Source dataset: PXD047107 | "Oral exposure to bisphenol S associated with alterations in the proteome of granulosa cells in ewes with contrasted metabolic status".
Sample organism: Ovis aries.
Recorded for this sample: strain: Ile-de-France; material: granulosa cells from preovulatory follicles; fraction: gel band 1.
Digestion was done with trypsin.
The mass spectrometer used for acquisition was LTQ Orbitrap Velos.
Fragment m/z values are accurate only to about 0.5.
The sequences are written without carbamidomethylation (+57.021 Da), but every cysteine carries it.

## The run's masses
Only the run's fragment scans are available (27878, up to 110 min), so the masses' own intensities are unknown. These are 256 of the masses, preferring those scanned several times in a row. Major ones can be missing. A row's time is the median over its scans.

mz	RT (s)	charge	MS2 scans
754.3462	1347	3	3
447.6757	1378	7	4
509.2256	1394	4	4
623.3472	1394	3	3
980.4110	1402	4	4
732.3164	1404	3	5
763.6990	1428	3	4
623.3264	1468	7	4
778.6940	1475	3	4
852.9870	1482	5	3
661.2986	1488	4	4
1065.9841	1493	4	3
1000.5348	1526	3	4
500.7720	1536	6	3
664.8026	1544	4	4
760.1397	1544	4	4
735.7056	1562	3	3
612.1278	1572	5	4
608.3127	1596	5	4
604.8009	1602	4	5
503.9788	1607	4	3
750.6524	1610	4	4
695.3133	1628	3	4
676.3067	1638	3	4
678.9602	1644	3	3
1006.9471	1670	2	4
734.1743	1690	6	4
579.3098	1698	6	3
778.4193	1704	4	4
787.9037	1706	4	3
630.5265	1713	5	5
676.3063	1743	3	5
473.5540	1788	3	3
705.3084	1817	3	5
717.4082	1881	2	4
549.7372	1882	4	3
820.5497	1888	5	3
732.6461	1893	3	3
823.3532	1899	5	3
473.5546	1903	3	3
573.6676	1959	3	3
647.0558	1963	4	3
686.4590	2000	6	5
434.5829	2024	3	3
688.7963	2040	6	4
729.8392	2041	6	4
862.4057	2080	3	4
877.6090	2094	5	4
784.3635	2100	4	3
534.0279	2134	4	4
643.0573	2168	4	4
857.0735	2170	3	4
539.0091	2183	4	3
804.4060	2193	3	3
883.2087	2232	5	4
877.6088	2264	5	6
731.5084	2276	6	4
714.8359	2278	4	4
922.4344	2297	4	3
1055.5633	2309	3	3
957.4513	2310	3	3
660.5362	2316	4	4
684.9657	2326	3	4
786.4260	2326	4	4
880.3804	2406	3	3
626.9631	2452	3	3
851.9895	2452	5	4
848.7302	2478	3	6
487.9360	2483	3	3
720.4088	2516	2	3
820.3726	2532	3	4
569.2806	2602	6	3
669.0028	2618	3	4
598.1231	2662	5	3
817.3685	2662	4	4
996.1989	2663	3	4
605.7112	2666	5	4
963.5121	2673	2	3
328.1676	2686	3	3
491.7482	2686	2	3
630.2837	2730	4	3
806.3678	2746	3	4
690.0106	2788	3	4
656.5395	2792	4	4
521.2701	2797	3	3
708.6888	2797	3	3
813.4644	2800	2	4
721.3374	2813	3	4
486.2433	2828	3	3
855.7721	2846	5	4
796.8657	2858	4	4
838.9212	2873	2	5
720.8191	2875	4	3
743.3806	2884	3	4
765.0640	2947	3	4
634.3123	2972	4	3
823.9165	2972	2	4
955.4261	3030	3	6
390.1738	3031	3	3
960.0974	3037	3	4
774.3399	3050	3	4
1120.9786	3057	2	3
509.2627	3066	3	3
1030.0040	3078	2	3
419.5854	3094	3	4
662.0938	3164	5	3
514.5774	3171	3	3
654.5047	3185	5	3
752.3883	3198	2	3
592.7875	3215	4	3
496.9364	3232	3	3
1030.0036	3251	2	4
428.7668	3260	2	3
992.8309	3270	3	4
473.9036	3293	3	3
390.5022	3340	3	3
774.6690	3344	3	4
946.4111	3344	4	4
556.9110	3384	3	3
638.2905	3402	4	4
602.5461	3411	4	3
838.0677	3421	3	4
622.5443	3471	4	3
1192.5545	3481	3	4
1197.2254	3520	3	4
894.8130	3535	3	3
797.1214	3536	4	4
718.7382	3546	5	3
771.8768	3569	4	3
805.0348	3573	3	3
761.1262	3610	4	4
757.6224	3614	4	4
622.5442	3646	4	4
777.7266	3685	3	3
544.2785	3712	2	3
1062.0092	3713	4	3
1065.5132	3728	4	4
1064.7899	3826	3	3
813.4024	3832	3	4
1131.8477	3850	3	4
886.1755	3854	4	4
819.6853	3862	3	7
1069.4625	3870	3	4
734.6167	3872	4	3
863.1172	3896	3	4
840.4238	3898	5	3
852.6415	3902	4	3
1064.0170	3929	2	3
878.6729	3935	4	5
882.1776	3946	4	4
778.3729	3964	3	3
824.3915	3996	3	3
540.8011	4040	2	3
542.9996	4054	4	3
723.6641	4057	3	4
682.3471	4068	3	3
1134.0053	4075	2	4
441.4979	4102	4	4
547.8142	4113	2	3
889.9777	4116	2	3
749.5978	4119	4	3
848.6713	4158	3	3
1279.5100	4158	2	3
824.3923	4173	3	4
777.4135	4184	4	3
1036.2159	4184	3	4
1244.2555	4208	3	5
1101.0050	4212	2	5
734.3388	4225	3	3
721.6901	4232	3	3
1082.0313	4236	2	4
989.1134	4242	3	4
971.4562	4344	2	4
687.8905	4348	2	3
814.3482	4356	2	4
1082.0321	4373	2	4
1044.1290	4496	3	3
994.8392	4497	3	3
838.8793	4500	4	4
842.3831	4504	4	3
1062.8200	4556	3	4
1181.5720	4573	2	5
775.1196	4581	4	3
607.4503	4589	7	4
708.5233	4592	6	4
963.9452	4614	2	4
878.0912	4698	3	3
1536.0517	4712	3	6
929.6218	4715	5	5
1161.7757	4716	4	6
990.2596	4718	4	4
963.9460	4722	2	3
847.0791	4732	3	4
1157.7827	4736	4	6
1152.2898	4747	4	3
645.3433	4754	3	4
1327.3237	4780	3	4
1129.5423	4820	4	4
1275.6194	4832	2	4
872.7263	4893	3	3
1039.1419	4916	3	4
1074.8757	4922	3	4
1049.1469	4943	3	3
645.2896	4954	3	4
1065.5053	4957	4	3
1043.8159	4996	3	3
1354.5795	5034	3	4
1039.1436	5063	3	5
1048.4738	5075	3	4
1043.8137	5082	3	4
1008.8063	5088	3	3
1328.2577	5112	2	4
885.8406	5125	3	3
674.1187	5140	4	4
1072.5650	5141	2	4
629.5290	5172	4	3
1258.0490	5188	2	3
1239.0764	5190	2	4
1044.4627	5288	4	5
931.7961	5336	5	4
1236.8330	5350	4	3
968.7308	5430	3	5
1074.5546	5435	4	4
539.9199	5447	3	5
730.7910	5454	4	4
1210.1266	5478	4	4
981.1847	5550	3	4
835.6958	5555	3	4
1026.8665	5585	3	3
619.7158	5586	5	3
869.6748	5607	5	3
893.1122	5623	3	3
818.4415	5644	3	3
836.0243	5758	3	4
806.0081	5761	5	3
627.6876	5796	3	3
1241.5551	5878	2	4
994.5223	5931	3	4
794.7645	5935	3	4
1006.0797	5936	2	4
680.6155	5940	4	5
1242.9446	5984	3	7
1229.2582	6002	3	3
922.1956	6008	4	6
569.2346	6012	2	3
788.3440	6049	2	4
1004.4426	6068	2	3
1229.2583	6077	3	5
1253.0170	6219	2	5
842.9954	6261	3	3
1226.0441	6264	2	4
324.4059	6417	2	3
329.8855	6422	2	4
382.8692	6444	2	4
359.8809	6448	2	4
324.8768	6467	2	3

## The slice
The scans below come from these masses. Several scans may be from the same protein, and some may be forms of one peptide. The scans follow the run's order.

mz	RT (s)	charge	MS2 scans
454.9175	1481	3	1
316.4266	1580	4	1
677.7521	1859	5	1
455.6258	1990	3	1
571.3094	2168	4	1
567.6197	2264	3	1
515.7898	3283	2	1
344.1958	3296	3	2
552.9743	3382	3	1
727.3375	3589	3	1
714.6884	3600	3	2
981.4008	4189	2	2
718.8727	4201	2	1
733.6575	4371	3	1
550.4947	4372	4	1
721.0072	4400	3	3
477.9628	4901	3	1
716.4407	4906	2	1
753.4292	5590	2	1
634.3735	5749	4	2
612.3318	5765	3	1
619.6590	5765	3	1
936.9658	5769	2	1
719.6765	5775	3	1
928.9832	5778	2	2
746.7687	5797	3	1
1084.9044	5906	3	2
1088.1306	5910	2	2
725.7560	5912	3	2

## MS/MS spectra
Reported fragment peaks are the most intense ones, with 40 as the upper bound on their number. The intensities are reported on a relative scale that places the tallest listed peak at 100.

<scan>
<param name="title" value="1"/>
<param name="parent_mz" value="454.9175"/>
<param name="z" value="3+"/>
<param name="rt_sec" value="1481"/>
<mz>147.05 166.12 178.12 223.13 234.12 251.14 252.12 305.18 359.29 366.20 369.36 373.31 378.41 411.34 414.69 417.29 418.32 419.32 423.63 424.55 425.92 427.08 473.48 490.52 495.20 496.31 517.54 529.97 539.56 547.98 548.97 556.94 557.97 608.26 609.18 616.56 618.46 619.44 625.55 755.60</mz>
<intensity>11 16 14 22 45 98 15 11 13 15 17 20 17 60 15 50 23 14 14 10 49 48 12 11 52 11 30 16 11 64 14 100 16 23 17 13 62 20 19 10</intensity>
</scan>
Peak annotations:
y1 +K 147.05
y2 +S 234.12
y3 +A 305.18
y6 +TVI 618.46
y7²⁺ +H 378.41
y10²⁺ +DEI 556.94
y11²⁺ +H 625.55
y11³⁺ 417.29
b2 +LH 251.14
b3 +D 366.20
b4 +E 495.20
b5 +I 608.26
b6²⁺ +H 373.31
b7²⁺ +T 423.63
b8²⁺ +V 473.48
b9²⁺ +I 529.97
y7-H2O²⁺ 369.36
b7-H2O²⁺ 414.69
a2 223.13
b4 M+1 496.31
y6 M+1 619.44
ID: LHDEIHTVIASK 99%
Protein: Propionyl-CoA carboxylase subunit alpha (PCCA, A0AC11DP31)

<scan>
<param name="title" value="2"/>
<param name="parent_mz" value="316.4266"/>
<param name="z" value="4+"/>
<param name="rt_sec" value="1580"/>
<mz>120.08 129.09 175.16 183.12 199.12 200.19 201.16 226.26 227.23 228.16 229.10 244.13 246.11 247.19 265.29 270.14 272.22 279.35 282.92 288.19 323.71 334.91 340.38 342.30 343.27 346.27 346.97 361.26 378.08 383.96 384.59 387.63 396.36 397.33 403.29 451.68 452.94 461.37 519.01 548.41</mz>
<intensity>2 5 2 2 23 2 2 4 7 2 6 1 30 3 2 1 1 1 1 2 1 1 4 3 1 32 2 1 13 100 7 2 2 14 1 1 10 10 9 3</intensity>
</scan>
Peak annotations:
y1 +R 175.16
y2 +A 246.11
y6²⁺ 397.33
y7²⁺ +K 461.37
y8²⁺ +D 519.01
y8³⁺ 346.27
y9³⁺ +L 383.96
b2 +LL 227.23
b3 +D 342.30
y2-NH3 229.10
a2 199.12
y9-H2O³⁺ or b6-H2O²⁺ 378.08
ID: LLDKFREDAR 99%
Protein: Serpin domain-containing protein (JEQ12_008022, A0A835ZPL0)

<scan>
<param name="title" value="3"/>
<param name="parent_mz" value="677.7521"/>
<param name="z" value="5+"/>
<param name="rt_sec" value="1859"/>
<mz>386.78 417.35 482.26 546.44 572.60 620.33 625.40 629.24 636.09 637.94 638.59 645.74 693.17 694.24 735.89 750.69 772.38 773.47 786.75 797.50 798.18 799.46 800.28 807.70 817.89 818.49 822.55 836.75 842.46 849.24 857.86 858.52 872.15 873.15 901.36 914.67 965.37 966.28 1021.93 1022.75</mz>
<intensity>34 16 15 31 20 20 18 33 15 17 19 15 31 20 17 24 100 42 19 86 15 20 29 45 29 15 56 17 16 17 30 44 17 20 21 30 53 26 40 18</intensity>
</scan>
Peak annotations: no assignments
ID: unknown

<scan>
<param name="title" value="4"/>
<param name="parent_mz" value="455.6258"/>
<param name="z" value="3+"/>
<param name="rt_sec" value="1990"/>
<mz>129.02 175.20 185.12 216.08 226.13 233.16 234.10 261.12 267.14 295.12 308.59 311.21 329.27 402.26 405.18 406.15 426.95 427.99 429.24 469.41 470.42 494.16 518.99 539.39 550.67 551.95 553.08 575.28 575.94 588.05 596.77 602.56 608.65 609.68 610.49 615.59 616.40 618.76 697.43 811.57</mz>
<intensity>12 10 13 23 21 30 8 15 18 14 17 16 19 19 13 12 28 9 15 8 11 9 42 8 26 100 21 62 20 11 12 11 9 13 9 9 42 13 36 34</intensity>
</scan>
Peak annotations:
y5 615.59
y7 +PV 811.57
y9²⁺ +PK 518.99
y10²⁺ +L 575.28
y11³⁺ +K 426.95
b2 +SK 216.08
b3 +L 329.27
y4-H2O 469.41
b3-H2O 311.21
y8²⁺ or y4-NH3 470.42
ID: SKLPKPVQNLIK 99%
Protein: Poly [ADP-ribose] polymerase (JEQ12_003608, A0A835ZVD9)

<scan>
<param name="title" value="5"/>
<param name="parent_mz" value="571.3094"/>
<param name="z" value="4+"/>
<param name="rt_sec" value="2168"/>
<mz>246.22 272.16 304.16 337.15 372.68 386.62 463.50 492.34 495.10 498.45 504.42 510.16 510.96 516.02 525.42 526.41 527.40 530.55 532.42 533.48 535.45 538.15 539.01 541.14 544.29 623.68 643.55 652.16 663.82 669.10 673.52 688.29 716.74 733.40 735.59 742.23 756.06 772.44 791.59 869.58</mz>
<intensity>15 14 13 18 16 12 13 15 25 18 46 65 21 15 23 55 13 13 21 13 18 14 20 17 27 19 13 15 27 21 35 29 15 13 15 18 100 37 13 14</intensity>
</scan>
Peak annotations:
y4 538.15
y5 +N 652.16
y14²⁺ 756.06
y14³⁺ 504.42
b7 673.52
b7²⁺ 337.15
b8 +V 772.44
b8²⁺ 386.62
b9 +P 869.58
b11²⁺ +GG 492.34
b12²⁺ +P 541.14
y6-H2O 733.40
ID: APQAAHPVPGGPPRPTVNIYSR 90%
Protein: Protein transport protein sec16 (JEQ12_013420, A0A836AJJ2)

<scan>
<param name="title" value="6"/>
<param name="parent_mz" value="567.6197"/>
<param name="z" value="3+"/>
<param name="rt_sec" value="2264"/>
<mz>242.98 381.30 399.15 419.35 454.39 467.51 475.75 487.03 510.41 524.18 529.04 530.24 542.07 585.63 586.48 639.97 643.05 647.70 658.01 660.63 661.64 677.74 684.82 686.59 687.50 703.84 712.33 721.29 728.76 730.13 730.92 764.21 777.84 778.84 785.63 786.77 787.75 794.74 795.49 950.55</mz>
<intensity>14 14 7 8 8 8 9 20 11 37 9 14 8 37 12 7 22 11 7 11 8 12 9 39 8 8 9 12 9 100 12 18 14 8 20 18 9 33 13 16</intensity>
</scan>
Peak annotations:
y3 +YAK 381.30
y4 +E 510.41
y9²⁺ 585.63
y10²⁺ +D 643.05
y11²⁺ +S 686.59
y12²⁺ +S 730.13
y13²⁺ +E 794.74
y13³⁺ 530.24
b13²⁺ 777.84
y13-H2O²⁺ 785.63
y13-H2O³⁺ 524.18
b4-H2O 399.15
ID: [Acetyl]-AESSDKLYRVEYAK 95%
Protein: Poly [ADP-ribose] polymerase (JEQ12_003608, A0A835ZVD9)

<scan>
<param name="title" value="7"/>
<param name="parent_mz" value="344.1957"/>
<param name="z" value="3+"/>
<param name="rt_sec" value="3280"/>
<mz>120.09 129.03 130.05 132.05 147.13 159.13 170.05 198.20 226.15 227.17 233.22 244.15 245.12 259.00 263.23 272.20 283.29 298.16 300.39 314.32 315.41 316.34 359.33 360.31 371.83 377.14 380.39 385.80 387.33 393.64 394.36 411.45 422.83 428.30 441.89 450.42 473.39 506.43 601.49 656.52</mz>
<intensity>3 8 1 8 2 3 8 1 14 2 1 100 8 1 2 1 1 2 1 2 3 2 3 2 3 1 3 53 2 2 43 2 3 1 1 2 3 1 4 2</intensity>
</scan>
Peak annotations:
y1 +K 147.13
y2 +P 244.15
y3 +D 359.33
y7²⁺ 422.83
b2 +WK 315.41
b6²⁺ 394.36
y1-H2O 129.03
y2-H2O 226.15
b2-NH3 298.16
F immonium 120.09
ID: WKIPFDPK 99%
Protein: Serpin domain-containing protein (JEQ12_008022, A0A835ZPL0)

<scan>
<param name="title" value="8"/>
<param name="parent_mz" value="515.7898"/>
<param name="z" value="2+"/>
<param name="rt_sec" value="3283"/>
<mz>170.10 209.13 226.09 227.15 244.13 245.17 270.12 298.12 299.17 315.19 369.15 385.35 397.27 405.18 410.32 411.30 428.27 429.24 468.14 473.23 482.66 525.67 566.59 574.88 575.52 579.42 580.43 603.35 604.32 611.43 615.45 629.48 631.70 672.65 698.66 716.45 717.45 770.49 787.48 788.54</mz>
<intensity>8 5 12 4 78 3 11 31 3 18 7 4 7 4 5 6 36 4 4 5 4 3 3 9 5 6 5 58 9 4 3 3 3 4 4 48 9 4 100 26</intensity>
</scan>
Peak annotations:
y2 +PK 244.13
y5 +PFD 603.35
y6 +I 716.45
b2 +WK 315.19
b3 +I 428.27
b6 +PFD 787.48
y2-H2O 226.09
b2-NH3 298.12
b3-H2O 410.32
b3-NH3 411.30
b6-NH3 770.49
b3 M+1 429.24
y5 M+1 604.32
y6 M+1 717.45
b6 M+1 788.54
ID: WKIPFDPK 99%
Protein: Serpin domain-containing protein (JEQ12_008022, A0A835ZPL0)

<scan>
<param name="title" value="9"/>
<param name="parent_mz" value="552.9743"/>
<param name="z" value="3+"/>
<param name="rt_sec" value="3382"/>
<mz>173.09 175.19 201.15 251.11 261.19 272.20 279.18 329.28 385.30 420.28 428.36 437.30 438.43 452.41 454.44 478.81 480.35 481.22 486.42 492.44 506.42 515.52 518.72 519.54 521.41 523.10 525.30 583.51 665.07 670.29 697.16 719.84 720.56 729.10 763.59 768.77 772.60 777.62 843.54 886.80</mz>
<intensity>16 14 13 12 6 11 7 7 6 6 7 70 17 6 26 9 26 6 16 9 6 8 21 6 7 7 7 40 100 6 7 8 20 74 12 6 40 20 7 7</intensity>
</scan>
Peak annotations:
y1 +R 175.19
y4 +PGV 428.36
y8²⁺ 454.44
y9²⁺ +E 518.72
y10²⁺ +E 583.51
y11²⁺ +Y 665.07
y12²⁺ +Q 729.10
y12³⁺ 486.42
y13²⁺ +S 772.60
y13³⁺ 515.52
b2 +LS 201.15
b3 +Q 329.28
b4 +Y 492.44
y13-H2O²⁺ 763.59
a2 173.09
ID: LSQYEEPIRLPGVR 99%
Protein: Propionyl-CoA carboxylase subunit alpha (PCCA, A0AC11DP31)

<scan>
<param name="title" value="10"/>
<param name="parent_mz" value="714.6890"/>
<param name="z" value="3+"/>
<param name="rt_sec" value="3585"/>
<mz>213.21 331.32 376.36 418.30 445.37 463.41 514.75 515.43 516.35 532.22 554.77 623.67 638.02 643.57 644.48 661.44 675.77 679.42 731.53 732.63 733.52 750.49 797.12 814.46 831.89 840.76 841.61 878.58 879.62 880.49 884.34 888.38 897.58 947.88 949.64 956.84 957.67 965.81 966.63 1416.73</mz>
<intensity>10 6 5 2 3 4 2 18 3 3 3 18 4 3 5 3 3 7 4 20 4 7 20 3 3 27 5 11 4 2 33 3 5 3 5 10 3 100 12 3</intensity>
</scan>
Peak annotations:
y4 418.30
y5 +P 515.43
y11²⁺ 623.67
y13²⁺ +AF 732.63
y14²⁺ +E 797.12
y15²⁺ +S 840.76
y16²⁺ +S 884.34
y17²⁺ +Y 965.81
b2 +VL 213.21
b3 +Y 376.36
b4 +S 463.41
b6 +SE 679.42
b7 +A 750.49
b8 +F 897.58
b14²⁺ 814.46
y17-H2O²⁺ 956.84
b4-H2O 445.37
b6-H2O 661.44
y5 M+1 516.35
ID: VLYSSEAFPTNFRDPEAAK 99%
Protein: Serpin domain-containing protein (JEQ12_008022, A0A835ZPL0)

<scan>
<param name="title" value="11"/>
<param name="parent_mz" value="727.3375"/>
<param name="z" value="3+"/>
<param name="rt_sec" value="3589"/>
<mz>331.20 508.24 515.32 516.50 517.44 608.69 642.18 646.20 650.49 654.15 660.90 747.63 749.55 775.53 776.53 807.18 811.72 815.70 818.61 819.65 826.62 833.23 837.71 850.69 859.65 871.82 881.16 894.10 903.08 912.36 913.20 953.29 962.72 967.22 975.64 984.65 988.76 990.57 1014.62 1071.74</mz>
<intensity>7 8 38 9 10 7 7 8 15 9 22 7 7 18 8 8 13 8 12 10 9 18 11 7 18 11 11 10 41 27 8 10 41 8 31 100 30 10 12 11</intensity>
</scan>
Peak annotations:
y5 515.32
y14²⁺ 815.70
y15²⁺ +S 859.65
y16²⁺ +S 903.08
y17²⁺ +Y 984.65
b14²⁺ 833.23
y16-H2O²⁺ 894.10
y17-H2O²⁺ 975.64
y5 M+1 516.50
ID: VLYSSEAFPTNFRDPEAAK plus a calcium ion in place of two protons (+37.947 Da), site not determined 40%
Protein: Serpin domain-containing protein (JEQ12_008022, A0A835ZPL0), if the peptide is right

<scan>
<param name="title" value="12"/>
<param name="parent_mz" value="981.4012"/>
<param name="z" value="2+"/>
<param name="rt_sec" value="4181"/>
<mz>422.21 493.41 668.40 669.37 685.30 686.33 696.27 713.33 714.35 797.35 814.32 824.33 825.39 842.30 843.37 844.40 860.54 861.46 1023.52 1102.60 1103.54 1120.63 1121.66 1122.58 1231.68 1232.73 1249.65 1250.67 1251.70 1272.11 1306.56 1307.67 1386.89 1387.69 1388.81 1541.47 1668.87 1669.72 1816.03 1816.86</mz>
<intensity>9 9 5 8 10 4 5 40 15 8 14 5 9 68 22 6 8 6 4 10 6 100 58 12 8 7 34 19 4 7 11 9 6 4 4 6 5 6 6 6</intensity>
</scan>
Peak annotations: no assignments
ID: no confident match

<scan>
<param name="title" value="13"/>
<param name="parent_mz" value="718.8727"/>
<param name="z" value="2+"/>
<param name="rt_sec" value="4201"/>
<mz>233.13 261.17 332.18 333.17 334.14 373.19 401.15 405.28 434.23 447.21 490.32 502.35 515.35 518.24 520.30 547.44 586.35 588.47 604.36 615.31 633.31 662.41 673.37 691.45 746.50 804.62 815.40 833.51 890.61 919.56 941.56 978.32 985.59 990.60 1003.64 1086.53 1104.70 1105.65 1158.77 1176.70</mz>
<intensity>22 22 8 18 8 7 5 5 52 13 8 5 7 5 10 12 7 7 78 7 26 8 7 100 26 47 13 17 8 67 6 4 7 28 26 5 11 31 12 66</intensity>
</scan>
Peak annotations:
y3 +GTR 333.17
y4 +T 434.23
y5 +I 547.44
y6 +G 604.36
y7 +S 691.45
y8 +L 804.62
y9 +D 919.56
y10 +A 990.60
y11 +D 1105.65
y12 +A 1176.70
y13²⁺ +F 662.41
b2 +IF 261.17
b3 +A 332.18
b4 +D 447.21
b5 +A 518.24
b6 +D 633.31
b7 +L 746.50
b8 +S 833.51
b9 +G 890.61
b10 +I 1003.64
b11 +T 1104.70
y6-H2O 586.35
y7-H2O 673.37
y12-H2O 1158.77
b6-H2O 615.31
b8-H2O 815.40
b10-H2O 985.59
b11-H2O 1086.53
a2 233.13
a5 490.32
ID: IFADADLSGITGTR 99%
Protein: Serpin domain-containing protein (JEQ12_008022, A0A835ZPL0)

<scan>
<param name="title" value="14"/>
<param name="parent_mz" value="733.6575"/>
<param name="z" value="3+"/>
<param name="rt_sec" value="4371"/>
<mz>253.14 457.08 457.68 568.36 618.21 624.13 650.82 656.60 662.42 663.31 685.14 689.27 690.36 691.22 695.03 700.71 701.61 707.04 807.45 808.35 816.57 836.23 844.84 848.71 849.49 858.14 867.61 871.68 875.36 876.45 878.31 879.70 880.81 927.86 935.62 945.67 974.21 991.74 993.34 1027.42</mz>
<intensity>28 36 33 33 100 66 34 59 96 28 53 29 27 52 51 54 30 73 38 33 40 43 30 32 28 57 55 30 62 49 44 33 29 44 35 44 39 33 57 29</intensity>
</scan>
Peak annotations:
y7 875.36
y14²⁺ 816.57
y16²⁺ +HT 935.62
y16³⁺ 624.13
y17²⁺ +D 993.34
b5 568.36
b17²⁺ 945.67
b18²⁺ +Y 1027.42
y17³⁺ or b12²⁺ 662.42
ID: VDDHTLTSSNTDFAFSLYK and a calcium ion in place of two protons (+37.947 Da), position not fixed by the fragments 35%
Protein: Serpin domain-containing protein (JEQ12_008022, A0A835ZPL0), if the peptide is right

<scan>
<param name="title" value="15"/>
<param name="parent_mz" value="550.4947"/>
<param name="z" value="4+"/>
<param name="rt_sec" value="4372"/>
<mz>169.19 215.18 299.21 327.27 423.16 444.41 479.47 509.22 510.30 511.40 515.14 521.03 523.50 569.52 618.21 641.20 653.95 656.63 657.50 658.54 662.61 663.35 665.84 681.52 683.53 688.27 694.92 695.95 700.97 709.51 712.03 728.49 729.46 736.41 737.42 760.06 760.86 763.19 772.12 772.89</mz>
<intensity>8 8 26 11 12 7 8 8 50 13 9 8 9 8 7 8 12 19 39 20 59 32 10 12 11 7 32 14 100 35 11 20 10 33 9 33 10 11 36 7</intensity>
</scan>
Peak annotations:
y3 +LYK 423.16
y4 +S 510.30
y5 +F 657.50
y6 +A 728.49
y11²⁺ 665.84
y12²⁺ +S 709.51
y13²⁺ +T 760.06
y18³⁺ 700.97
b2 +VD 215.18
b6 681.52
b13²⁺ 736.41
b14²⁺ +A 772.12
b12-H2O²⁺ 653.95
y17³⁺ or b12²⁺ 662.61
y4 M+1 511.40
y5 M+1 658.54
y6 M+1 729.46
ID: VDDHTLTSSNTDFAFSLYK plus a calcium ion in place of two protons (+37.947 Da), site not determined 90%
Protein: Serpin domain-containing protein (JEQ12_008022, A0A835ZPL0)

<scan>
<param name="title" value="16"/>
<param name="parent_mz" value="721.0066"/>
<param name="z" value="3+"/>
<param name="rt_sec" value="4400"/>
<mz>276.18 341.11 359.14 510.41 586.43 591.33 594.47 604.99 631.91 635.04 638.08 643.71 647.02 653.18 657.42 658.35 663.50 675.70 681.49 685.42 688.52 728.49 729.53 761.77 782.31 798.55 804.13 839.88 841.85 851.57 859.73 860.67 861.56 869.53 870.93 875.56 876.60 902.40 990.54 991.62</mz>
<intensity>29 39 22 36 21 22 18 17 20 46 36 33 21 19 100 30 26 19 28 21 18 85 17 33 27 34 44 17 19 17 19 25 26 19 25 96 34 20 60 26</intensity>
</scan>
Against scan 15, this peptide measures about 37.95 Da lighter. The peaks in common include that scan's y4, y5 and y6. Moved by the same mass, divided by the ion's charge: scan 15's y11²⁺ to 647.02.
Peak annotations:
y4 510.41
y5 +F 657.42
y6 +A 728.49
y7 +F 875.56
y8 +D 990.54
y11²⁺ +SNT 647.02
b6²⁺ 341.11
b7 +T 782.31
b8 +S 869.53
b11²⁺ +SNT 586.43
b12²⁺ +D 643.71
y10-H2O²⁺ 594.47
b8-H2O 851.57
b12-H2O²⁺ 635.04
b6 or y12-H2O²⁺ 681.49
y5 M+1 658.35
y6 M+1 729.53
y7 M+1 876.60
y8 M+1 991.62
ID: VDDHTLTSSNTDFAFSLYK 90%
Protein: Serpin domain-containing protein (JEQ12_008022, A0A835ZPL0)

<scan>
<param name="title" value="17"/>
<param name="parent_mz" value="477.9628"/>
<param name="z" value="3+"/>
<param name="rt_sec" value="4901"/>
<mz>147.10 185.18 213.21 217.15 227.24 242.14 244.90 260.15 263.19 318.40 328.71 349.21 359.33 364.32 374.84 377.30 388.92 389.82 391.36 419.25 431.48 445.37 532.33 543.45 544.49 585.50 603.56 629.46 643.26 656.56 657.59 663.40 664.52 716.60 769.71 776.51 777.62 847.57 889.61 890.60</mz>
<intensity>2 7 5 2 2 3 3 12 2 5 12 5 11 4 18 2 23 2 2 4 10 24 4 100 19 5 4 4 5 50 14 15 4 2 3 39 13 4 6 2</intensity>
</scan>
Peak annotations:
y1 +K 147.10
y2 +L 260.15
y3 +V 359.33
y5 +AI 543.45
y6 +I 656.56
y6²⁺ 328.71
y7 +L 769.71
y10²⁺ +RPF 585.50
b2 +FD 263.19
b3 +R 419.25
b5 +PF 663.40
b6 +L 776.51
b6²⁺ 388.92
b7 +I 889.61
b7²⁺ 445.37
a3 391.36
y5 M+1 544.49
y6 M+1 657.59
b5 M+1 664.52
b6 M+1 777.62
b7 M+1 890.60
ID: FDRPFLIAIVLK 99%
Protein: Serpin domain-containing protein (JEQ12_008022, A0A835ZPL0)

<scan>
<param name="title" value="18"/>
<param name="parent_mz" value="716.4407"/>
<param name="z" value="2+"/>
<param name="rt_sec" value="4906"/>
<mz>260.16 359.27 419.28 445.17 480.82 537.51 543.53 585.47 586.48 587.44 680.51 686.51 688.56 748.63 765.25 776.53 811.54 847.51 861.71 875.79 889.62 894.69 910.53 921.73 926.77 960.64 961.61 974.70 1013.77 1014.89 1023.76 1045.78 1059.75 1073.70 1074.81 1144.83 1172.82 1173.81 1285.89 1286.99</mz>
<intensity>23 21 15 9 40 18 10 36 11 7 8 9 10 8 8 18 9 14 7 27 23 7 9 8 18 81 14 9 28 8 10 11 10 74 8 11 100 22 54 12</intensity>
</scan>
Same neutral mass as scan 17, at another charge and at about the same time. Shared peaks include scan 17's b3, b6, b7, y2, y3, y5 and y10²⁺.
Peak annotations:
y2 +LK 260.16
y3 +V 359.27
y5 +AI 543.53
y9 1013.77
y10²⁺ +R 585.47
b3 +FDR 419.28
b6 +PFL 776.53
b7 +I 889.62
b8 +A 960.64
b8²⁺ 480.82
b9 +I 1073.70
b9²⁺ 537.51
b10 +V 1172.82
b11 +L 1285.89
a7 861.71
b8 M+1 961.61
y9 M+1 1014.89
b9 M+1 1074.81
b10 M+1 1173.81
b11 M+1 1286.99
ID: FDRPFLIAIVLK 99%
Protein: Serpin domain-containing protein (JEQ12_008022, A0A835ZPL0)

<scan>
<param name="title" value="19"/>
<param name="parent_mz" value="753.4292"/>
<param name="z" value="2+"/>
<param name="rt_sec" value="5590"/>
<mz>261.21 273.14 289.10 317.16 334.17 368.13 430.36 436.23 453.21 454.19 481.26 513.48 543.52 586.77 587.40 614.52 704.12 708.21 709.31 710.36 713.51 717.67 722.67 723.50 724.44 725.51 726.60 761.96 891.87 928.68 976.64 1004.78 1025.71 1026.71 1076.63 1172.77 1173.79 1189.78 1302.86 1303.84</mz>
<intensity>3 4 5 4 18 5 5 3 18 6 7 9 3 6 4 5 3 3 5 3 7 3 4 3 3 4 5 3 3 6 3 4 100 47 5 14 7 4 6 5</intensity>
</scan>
Peak annotations:
y4 430.36
y5 +L 543.52
y6 +A 614.52
y8 +WQ 928.68
y9 +P 1025.71
y9²⁺ 513.48
y10 +F 1172.77
b3 +LGY 334.17
b4 +F 481.26
b9 1076.63
b10 +L 1189.78
b11 +L 1302.86
y7-NH3 725.51
a4 453.21
y9 M+1 1026.71
y10 M+1 1173.79
b11 M+1 1303.84
ID: LGYFPWQALLLGK 99%
Protein: Complement C1s subcomponent (JEQ12_003710, A0A836CX49)

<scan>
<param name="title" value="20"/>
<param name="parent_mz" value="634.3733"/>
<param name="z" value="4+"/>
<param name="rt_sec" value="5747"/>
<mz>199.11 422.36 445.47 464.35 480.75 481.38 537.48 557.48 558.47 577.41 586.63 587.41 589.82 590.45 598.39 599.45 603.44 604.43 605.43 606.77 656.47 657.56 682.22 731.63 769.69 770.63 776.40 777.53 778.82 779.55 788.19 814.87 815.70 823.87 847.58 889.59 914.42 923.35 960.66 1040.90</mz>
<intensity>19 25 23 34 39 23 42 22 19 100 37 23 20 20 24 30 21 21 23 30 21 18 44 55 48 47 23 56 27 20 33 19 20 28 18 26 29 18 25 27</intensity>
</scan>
Against scan 18, this peptide measures about 1102.60 Da heavier. The peaks in common include that scan's b6, b7, b8, b8²⁺ and b9²⁺.
Peak annotations:
y4 464.35
y5 +I 577.41
y7 +SI 777.53
y12²⁺ 682.22
y13²⁺ +V 731.63
y14²⁺ +I 788.19
y15²⁺ +A 823.87
b6 776.40
b7 +I 889.59
b7²⁺ 445.47
b8 +A 960.66
b8²⁺ 480.75
b9²⁺ +I 537.48
b14²⁺ 815.70
b16²⁺ +QS 923.35
ID: FDRPFLIAIVLKDTQSIIFLGK 90%
Protein: Serpin domain-containing protein (JEQ12_008022, A0A835ZPL0)

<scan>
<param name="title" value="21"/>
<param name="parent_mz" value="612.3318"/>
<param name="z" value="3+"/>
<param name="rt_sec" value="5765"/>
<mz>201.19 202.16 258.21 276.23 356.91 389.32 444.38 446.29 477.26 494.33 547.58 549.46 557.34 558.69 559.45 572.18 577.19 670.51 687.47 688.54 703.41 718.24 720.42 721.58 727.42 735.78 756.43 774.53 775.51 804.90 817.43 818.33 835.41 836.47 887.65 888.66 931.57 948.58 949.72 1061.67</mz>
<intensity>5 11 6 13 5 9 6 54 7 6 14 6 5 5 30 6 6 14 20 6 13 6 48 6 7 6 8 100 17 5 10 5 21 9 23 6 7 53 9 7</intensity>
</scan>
Peak annotations:
y2 +EK 276.23
y3 +I 389.32
y4 +G 446.29
y5 +L 559.45
y6 +Q 687.47
y7 +S 774.53
y8 +L 887.65
y8²⁺ 444.38
b2 +SN 202.16
b4 +YE 494.33
b6 +LI 720.42
b7 +D 835.41
b8 +I 948.58
b9 +L 1061.67
y2-H2O 258.21
y6-NH3 670.51
y7-H2O 756.43
y10-H2O²⁺ 549.46
b4-NH3 477.26
b6-NH3 703.41
b8-NH3 931.57
b7-H2O or y14²⁺ 817.43
y6 M+1 688.54
b6 M+1 721.58
y7 M+1 775.51
b7 M+1 836.47
y8 M+1 888.66
b8 M+1 949.72
ID: SNYELIDILSQLGIEK 99%
Protein: Serpin domain-containing protein (JEQ12_008022, A0A835ZPL0)

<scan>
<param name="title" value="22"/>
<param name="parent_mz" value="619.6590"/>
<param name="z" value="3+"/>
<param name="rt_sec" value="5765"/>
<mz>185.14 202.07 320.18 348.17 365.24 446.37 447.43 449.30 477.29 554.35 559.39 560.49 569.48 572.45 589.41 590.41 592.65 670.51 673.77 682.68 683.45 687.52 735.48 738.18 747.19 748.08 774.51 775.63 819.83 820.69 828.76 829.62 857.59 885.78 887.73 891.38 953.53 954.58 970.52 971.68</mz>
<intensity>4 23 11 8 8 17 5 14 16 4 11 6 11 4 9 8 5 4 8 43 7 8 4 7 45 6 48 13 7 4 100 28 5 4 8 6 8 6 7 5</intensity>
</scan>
Compared with scan 21, this peptide measures about 21.98 Da heavier. Recurring here: scan 21's b2, y4, y5, y6, y7 and y8. Shifted by that mass: scan 21's b7 to 857.59, b8 to 970.52.
Peak annotations:
y4 446.37
y5 +L 559.39
y6 +Q 687.52
y7 +S 774.51
y8 +L 887.73
y10²⁺ +D[Cation:Na]I 569.48
y12²⁺ +LI 682.68
y13²⁺ +E 747.19
y14²⁺ +Y 828.76
y15²⁺ +N 885.78
b2 +SN 202.07
b3 +Y 365.24
b7 857.59
b8 +I 970.52
y6-NH3 670.51
b2-NH3 185.14
b3-NH3 348.17
b5-H2O 589.41
b8-NH3 953.53
y4 M+1 447.43
y7 M+1 775.63
b8 M+1 971.68
ID: SNYELIDILSQLGIEK with a sodium ion in place of a proton (+21.982 Da) (unlocalised) 90%
Protein: Serpin domain-containing protein (JEQ12_008022, A0A835ZPL0)

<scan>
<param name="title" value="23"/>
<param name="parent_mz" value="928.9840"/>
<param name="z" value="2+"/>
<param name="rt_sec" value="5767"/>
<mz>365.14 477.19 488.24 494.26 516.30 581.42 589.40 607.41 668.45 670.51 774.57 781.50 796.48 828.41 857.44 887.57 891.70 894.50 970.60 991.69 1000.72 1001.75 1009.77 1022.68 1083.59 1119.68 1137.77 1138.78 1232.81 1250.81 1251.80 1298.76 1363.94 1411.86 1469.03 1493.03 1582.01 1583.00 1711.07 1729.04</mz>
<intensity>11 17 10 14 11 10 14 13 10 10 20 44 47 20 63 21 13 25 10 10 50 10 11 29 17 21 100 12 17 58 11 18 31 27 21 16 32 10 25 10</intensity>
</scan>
The same neutral mass as scan 22, at another charge and at about the same time. Shared peaks include that scan's b3, b7, b8, y7 and y8.
Peak annotations:
y7 774.57
y8 +L 887.57
y9 +I 1000.72
y10 +D[Cation:Na] 1137.77
y11 +I 1250.81
y12 +L 1363.94
y13 +E 1493.03
b3 +SNY 365.14
b4 +E 494.26
b5 +L 607.41
b7 +ID[Cation:Na] 857.44
b8 +I 970.60
b9 +L 1083.59
b11 +SQ 1298.76
b12 +L 1411.86
b14 +GI 1582.01
b15 +E 1711.07
y6-NH3 670.51
y10-H2O 1119.68
y11-H2O 1232.81
b4-NH3 477.19
b5-H2O 589.40
y9 M+1 1001.75
y10 M+1 1138.78
y11 M+1 1251.80
b14 M+1 1583.00
ID: SNYELIDILSQLGIEK plus a sodium ion in place of a proton (+21.982 Da), site not determined 90%
Protein: Serpin domain-containing protein (JEQ12_008022, A0A835ZPL0)

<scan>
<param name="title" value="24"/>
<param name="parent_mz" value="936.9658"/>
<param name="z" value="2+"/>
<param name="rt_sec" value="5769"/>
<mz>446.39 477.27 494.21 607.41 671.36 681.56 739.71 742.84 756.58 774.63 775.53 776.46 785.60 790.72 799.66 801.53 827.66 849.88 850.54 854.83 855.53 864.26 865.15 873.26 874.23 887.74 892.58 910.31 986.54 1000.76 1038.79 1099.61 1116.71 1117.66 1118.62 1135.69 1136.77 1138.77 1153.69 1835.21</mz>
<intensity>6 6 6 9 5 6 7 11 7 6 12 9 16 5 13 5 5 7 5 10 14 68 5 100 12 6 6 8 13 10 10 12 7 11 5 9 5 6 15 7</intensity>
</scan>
Peak annotations:
y4 446.39
y7 +SQL 774.63
y8 +L 887.74
y9 +I 1000.76
y10 +D[Cation:Ca] 1153.69
b4 494.21
b5 +L 607.41
b7 +ID[Cation:Ca] 873.26
b8 +I 986.54
b9 +L 1099.61
y7-H2O 756.58
y10-H2O 1135.69
y12-H2O²⁺ 681.56
y14-H2O²⁺ 827.66
b4-NH3 477.27
b7-H2O 855.53
b7 M+1 874.23
y10-H2O M+1 1136.77
ID: SNYELIDILSQLGIEK and a calcium ion in place of two protons (+37.947 Da), position not fixed by the fragments 40%
Protein: Serpin domain-containing protein (JEQ12_008022, A0A835ZPL0), if the peptide is right

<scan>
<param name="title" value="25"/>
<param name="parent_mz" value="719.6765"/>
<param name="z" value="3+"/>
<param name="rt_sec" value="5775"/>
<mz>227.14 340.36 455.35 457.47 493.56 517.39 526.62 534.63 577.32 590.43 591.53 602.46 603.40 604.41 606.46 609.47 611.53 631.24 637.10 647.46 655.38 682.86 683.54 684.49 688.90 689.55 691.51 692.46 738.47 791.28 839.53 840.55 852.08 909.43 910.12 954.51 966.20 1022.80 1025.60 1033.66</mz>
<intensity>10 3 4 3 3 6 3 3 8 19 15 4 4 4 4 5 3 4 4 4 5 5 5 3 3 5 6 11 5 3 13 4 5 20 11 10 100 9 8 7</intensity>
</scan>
Peak annotations:
y4 577.32
y5 +D 692.46
y6 +F 839.53
y7 +D 954.51
y8 +A 1025.60
y12²⁺ 738.47
y14²⁺ +QV 852.08
y15²⁺ +D 909.43
y16²⁺ +L 966.20
y17²⁺ +L 1022.80
b2 +IL 227.14
b3 +L 340.36
b4 +D 455.35
b9 1033.66
b9²⁺ 517.39
b11²⁺ +VA 602.46
y6 M+1 840.55
ID: ILLDQVEEAVADFDECIR, carrying a sodium ion in place of a proton (+21.982 Da) at an undetermined site 90%
Protein: Mitochondrial import receptor subunit TOM70 (JEQ12_001319, A0A6P3DZJ3)

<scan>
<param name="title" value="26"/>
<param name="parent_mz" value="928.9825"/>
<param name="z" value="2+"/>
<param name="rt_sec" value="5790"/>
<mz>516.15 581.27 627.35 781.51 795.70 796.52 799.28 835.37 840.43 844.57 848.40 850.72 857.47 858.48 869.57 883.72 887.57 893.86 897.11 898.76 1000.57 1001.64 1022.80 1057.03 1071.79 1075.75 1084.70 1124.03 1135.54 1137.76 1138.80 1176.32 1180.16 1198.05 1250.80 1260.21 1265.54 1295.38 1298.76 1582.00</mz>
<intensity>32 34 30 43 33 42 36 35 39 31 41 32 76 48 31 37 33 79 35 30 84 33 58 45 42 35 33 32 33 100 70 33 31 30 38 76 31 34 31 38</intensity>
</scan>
Peak annotations:
y8 887.57
y9 +I 1000.57
y10 +D[Cation:Na] 1137.76
y11 +I 1250.80
b7 857.47
b11 1298.76
b14 +LGI 1582.00
b7-NH3 840.43
b7 M+1 858.48
y9 M+1 1001.64
y10 M+1 1138.80
ID: SNYELIDILSQLGIEK plus a sodium ion in place of a proton (+21.982 Da), site not determined 40%
Protein: Serpin domain-containing protein (JEQ12_008022, A0A835ZPL0), if the peptide is right

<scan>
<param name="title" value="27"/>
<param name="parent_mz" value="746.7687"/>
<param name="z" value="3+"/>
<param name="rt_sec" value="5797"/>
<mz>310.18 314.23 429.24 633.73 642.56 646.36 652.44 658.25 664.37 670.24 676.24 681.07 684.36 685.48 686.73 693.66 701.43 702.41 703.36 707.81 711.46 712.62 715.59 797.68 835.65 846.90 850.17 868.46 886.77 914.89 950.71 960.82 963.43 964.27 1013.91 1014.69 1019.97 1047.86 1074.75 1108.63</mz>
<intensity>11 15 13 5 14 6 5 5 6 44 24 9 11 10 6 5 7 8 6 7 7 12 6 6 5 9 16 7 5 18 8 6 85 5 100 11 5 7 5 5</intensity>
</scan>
Peak annotations:
y5 684.36
y6 +I 797.68
y8 +NY 1074.75
y11²⁺ +VLV 693.66
y14²⁺ +TVL 850.17
y15²⁺ +E 914.89
y16²⁺ +P 963.43
y16³⁺ 642.56
y17²⁺ +T 1013.91
y17³⁺ 676.24
b3 +VLT 314.23
y17-H2O³⁺ 670.24
b8-H2O 835.65
b13-H2O²⁺ 712.62
ID: VLTPETVLVLVNYIYFKAR 99%
Protein: Serpin domain-containing protein (JEQ12_008022, A0A835ZPL0)

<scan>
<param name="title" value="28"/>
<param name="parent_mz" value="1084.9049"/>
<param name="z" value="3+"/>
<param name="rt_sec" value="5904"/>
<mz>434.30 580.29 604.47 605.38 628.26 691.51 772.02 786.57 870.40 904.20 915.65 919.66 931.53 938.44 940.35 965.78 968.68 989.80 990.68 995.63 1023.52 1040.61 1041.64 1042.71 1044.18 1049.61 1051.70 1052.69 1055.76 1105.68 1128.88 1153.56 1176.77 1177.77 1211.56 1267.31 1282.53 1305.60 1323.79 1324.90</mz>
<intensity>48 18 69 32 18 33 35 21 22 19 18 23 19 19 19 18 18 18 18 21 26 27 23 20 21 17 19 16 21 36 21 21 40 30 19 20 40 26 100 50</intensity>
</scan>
Relative to scan 13, this peptide measures about 1815.96 Da heavier. Recurring here: scan 13's y4, y6, y7, y9, y10, y11 and y12.
Peak annotations:
y4 434.30
y6 +GI 604.47
y7 +S 691.51
y9 +DL 919.66
y10 +A 990.68
y11 +D 1105.68
y12 +A 1176.77
y13 +F 1323.79
y17²⁺ 904.20
y22²⁺ 1153.56
y24²⁺ +DI 1267.31
b17²⁺ 965.78
y8-H2O 786.57
y20-H2O²⁺ 1044.18
b8-NH3 931.53
y6 M+1 605.38
y12 M+1 1177.77
y13 M+1 1324.90
ID: SNYELIDILSQLGIEKIFADADLSGITGTR 90%
Protein: Serpin domain-containing protein (JEQ12_008022, A0A835ZPL0)

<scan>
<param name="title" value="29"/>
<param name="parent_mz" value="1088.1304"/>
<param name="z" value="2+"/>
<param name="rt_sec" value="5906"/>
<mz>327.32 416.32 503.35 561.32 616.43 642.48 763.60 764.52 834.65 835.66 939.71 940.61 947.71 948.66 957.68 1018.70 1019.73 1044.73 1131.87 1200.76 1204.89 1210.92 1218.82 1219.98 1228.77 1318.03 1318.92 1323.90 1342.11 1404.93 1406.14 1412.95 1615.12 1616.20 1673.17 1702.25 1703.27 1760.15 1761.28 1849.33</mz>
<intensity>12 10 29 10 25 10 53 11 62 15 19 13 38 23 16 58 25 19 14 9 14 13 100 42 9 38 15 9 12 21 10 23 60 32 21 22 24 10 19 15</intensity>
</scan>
Peak annotations:
y4 416.32
y5 +S 503.35
y6 +L 616.43
y7 +F 763.60
y8 +A 834.65
y9 +L 947.71
y10 +A 1018.70
y11 +I 1131.87
y12 +S 1218.82
y13 +V 1318.03
y14 +S 1404.93
y16 +PL 1615.12
y17 +S 1702.25
y18 +F 1849.33
b3 +NVI 327.32
b5 +FS 561.32
b9 957.68
b10 +S 1044.73
b12 +IA 1228.77
b14 +LA 1412.95
b16 +FL 1673.17
b17 +S 1760.15
b9-H2O 939.71
b12-H2O 1210.92
b13-H2O 1323.90
y12-H2O or a12 1200.76
y7 M+1 764.52
y8 M+1 835.66
y9 M+1 948.66
y10 M+1 1019.73
y12 M+1 1219.98
y13 M+1 1318.92
y16 M+1 1616.20
y17 M+1 1703.27
ID: NVIFSPLSVSIALAFLSLGAR 99%
Protein: Serpin domain-containing protein (JEQ12_008022, A0A835ZPL0)

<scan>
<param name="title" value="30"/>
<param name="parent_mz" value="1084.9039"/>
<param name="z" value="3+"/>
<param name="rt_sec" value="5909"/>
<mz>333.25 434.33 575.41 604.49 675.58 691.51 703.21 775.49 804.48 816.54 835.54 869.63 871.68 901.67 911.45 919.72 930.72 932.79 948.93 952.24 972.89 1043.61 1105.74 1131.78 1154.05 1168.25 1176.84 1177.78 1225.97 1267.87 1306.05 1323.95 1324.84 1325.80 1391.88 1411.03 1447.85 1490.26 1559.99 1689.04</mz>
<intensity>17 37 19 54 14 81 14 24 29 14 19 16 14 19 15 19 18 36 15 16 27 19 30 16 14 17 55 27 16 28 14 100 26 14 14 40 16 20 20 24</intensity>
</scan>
The same precursor as scan 28 and at about the same time. The peaks in common include scan 28's y4, y6, y7, y9, y11 and y12.
Peak annotations:
y3 +GTR 333.25
y4 +T 434.33
y6 +GI 604.49
y7 +S 691.51
y8 +L 804.48
y9 +D 919.72
y11 +DA 1105.74
y12 +A 1176.84
y18²⁺ 932.79
y25²⁺ 1323.95
b7 835.54
b14 1559.99
b15 +E 1689.04
y9-H2O 901.67
b9-H2O 1043.61
y12 M+1 1177.78
ID: SNYELIDILSQLGIEKIFADADLSGITGTR 99%
Protein: Serpin domain-containing protein (JEQ12_008022, A0A835ZPL0)

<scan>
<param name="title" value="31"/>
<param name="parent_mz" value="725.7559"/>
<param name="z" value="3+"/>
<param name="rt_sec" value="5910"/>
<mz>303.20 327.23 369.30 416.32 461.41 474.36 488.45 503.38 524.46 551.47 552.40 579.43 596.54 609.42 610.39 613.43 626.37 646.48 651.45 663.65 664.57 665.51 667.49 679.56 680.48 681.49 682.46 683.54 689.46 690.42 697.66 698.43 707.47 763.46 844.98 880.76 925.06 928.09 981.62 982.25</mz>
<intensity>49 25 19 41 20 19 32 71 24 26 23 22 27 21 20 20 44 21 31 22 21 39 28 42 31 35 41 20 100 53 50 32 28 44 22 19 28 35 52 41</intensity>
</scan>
The same neutral mass as scan 29, at another charge and at about the same time. Recurring here: scan 29's b3, y4, y5 and y7.
Peak annotations:
y3 +GAR 303.20
y4 +L 416.32
y5 +S 503.38
y7 +FL 763.46
y18²⁺ 925.06
y19²⁺ +I 981.62
b3 +NVI 327.23
b11²⁺ 579.43
b17²⁺ 880.76
b18-H2O²⁺ 928.09
b4 or y9²⁺ 474.36
ID: NVIFSPLSVSIALAFLSLGAR 75% or NVIFSPLSISIALGFLSLGAR 15%
The evidence is split between these peptides.
Protein: Serpin domain-containing protein (JEQ12_008022, A0A835ZPL0), if the peptide is right

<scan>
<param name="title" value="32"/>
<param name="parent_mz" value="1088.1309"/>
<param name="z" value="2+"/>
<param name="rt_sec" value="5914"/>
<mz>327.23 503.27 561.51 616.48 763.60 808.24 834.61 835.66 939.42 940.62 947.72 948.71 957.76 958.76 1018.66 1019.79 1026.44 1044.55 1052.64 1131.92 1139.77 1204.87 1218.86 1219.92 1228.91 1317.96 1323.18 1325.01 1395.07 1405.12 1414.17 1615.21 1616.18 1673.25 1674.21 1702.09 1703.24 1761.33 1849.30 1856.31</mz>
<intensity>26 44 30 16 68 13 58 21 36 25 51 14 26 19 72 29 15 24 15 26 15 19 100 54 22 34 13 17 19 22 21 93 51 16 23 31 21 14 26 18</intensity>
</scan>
The same precursor as scan 29 and at about the same time. Recurring here: scan 29's y10, y11, y12, y13, y14, y16, y17 and y18.
Peak annotations:
y5 503.27
y6 +L 616.48
y7 +F 763.60
y8 +A 834.61
y9 +L 947.72
y10 +A 1018.66
y11 +I 1131.92
y12 +S 1218.86
y13 +V 1317.96
y14 +S 1405.12
y16 +PL 1615.21
y16²⁺ 808.24
y17 +S 1702.09
y18 +F 1849.30
b3 +NVI 327.23
b5 +FS 561.51
b9 957.76
b10 +S 1044.55
b12 +IA 1228.91
b16 1673.25
b11-H2O 1139.77
b13-NH3 1325.01
b14-H2O 1395.07
b18-NH3 1856.31
y8 M+1 835.66
y9 M+1 948.71
b9 M+1 958.76
y10 M+1 1019.79
y12 M+1 1219.92
y16 M+1 1616.18
y17 M+1 1703.24
ID: NVIFSPLSVSIALAFLSLGAR 99%
Protein: Serpin domain-containing protein (JEQ12_008022, A0A835ZPL0)

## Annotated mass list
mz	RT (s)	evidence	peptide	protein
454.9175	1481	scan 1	LHDEIHTVIASK	PCCA
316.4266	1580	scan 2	LLDKFREDAR	Serpin domain-containing protein (A0A835ZPL0)
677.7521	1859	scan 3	unknown	-
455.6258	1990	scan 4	SKLPKPVQNLIK	Poly [ADP-ribose] polymerase (A0A835ZVD9)
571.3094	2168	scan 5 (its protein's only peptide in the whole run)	APQAAHPVPGGPPRPTVNIYSR	Protein transport protein sec16 (A0A836AJJ2) (rests on one peptide)
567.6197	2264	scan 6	[Acetyl]-AESSDKLYRVEYAK	Poly [ADP-ribose] polymerase (A0A835ZVD9)
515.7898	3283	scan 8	WKIPFDPK	Serpin domain-containing protein (A0A835ZPL0)
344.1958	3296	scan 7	WKIPFDPK	Serpin domain-containing protein (A0A835ZPL0)
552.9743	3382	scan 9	LSQYEEPIRLPGVR	PCCA
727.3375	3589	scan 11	VLYSSEAFPTNFRDPEAAK, carrying a calcium ion in place of two protons (+37.947 Da) at an undetermined site (only a guess)	Serpin domain-containing protein (A0A835ZPL0), if the peptide is right
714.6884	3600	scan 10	VLYSSEAFPTNFRDPEAAK	Serpin domain-containing protein (A0A835ZPL0)
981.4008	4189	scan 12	unknown	-
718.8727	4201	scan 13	IFADADLSGITGTR	Serpin domain-containing protein (A0A835ZPL0)
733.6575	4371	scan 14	VDDHTLTSSNTDFAFSLYK with a calcium ion in place of two protons (+37.947 Da); the site is not settled (only a guess)	Serpin domain-containing protein (A0A835ZPL0), if the peptide is right
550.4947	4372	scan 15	VDDHTLTSSNTDFAFSLYK + a calcium ion in place of two protons (+37.947 Da) (site open)	Serpin domain-containing protein (A0A835ZPL0)
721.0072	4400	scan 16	VDDHTLTSSNTDFAFSLYK	Serpin domain-containing protein (A0A835ZPL0)
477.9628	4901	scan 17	FDRPFLIAIVLK	Serpin domain-containing protein (A0A835ZPL0)
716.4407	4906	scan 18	FDRPFLIAIVLK	Serpin domain-containing protein (A0A835ZPL0)
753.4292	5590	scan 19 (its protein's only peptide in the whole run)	LGYFPWQALLLGK	Complement C1s subcomponent (A0A836CX49) (rests on one peptide)
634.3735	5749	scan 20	FDRPFLIAIVLKDTQSIIFLGK	Serpin domain-containing protein (A0A835ZPL0)
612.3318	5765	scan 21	SNYELIDILSQLGIEK	Serpin domain-containing protein (A0A835ZPL0)
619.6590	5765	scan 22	SNYELIDILSQLGIEK plus a sodium ion in place of a proton (+21.982 Da), site not determined	Serpin domain-containing protein (A0A835ZPL0)
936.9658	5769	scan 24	SNYELIDILSQLGIEK plus a calcium ion in place of two protons (+37.947 Da), site not determined (only a guess)	Serpin domain-containing protein (A0A835ZPL0), if the peptide is right
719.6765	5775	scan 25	ILLDQVEEAVADFDECIR, carrying a sodium ion in place of a proton (+21.982 Da) at an undetermined site	Mitochondrial import receptor subunit TOM70 (A0A6P3DZJ3)
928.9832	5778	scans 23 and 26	SNYELIDILSQLGIEK + a sodium ion in place of a proton (+21.982 Da) (site open)	Serpin domain-containing protein (A0A835ZPL0)
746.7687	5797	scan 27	VLTPETVLVLVNYIYFKAR	Serpin domain-containing protein (A0A835ZPL0)
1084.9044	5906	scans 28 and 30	SNYELIDILSQLGIEKIFADADLSGITGTR	Serpin domain-containing protein (A0A835ZPL0)
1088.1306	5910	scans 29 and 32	NVIFSPLSVSIALAFLSLGAR	Serpin domain-containing protein (A0A835ZPL0)
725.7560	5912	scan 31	NVIFSPLSVSIALAFLSLGAR (uncertain)	Serpin domain-containing protein (A0A835ZPL0), if the peptide is right

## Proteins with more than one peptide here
- Scans 1 and 9: 2 peptides of Propionyl-CoA carboxylase subunit alpha (PCCA, A0AC11DP31). These scans cover residues 438-451 and 588-599 of its 751 residues.
- Scans 2, 7, 8, 10, 13, 15, 16, 17, 18, 20, 21, 22, 23, 27, 28, 29, 30 and 32: 11 peptides of Serpin domain-containing protein (JEQ12_008022, A0A835ZPL0). These scans cover residues 35-53, 63-83, 140-168, 189-215, 310-339 and 381-402 of its 409 residues. Scans 11, 14, 24, 26 and 31 may belong here too.
- Scans 4 and 6: 2 peptides of Poly [ADP-ribose] polymerase (JEQ12_003608, A0A835ZVD9). These scans cover residues 2-15 and 665-676 of its 1055 residues.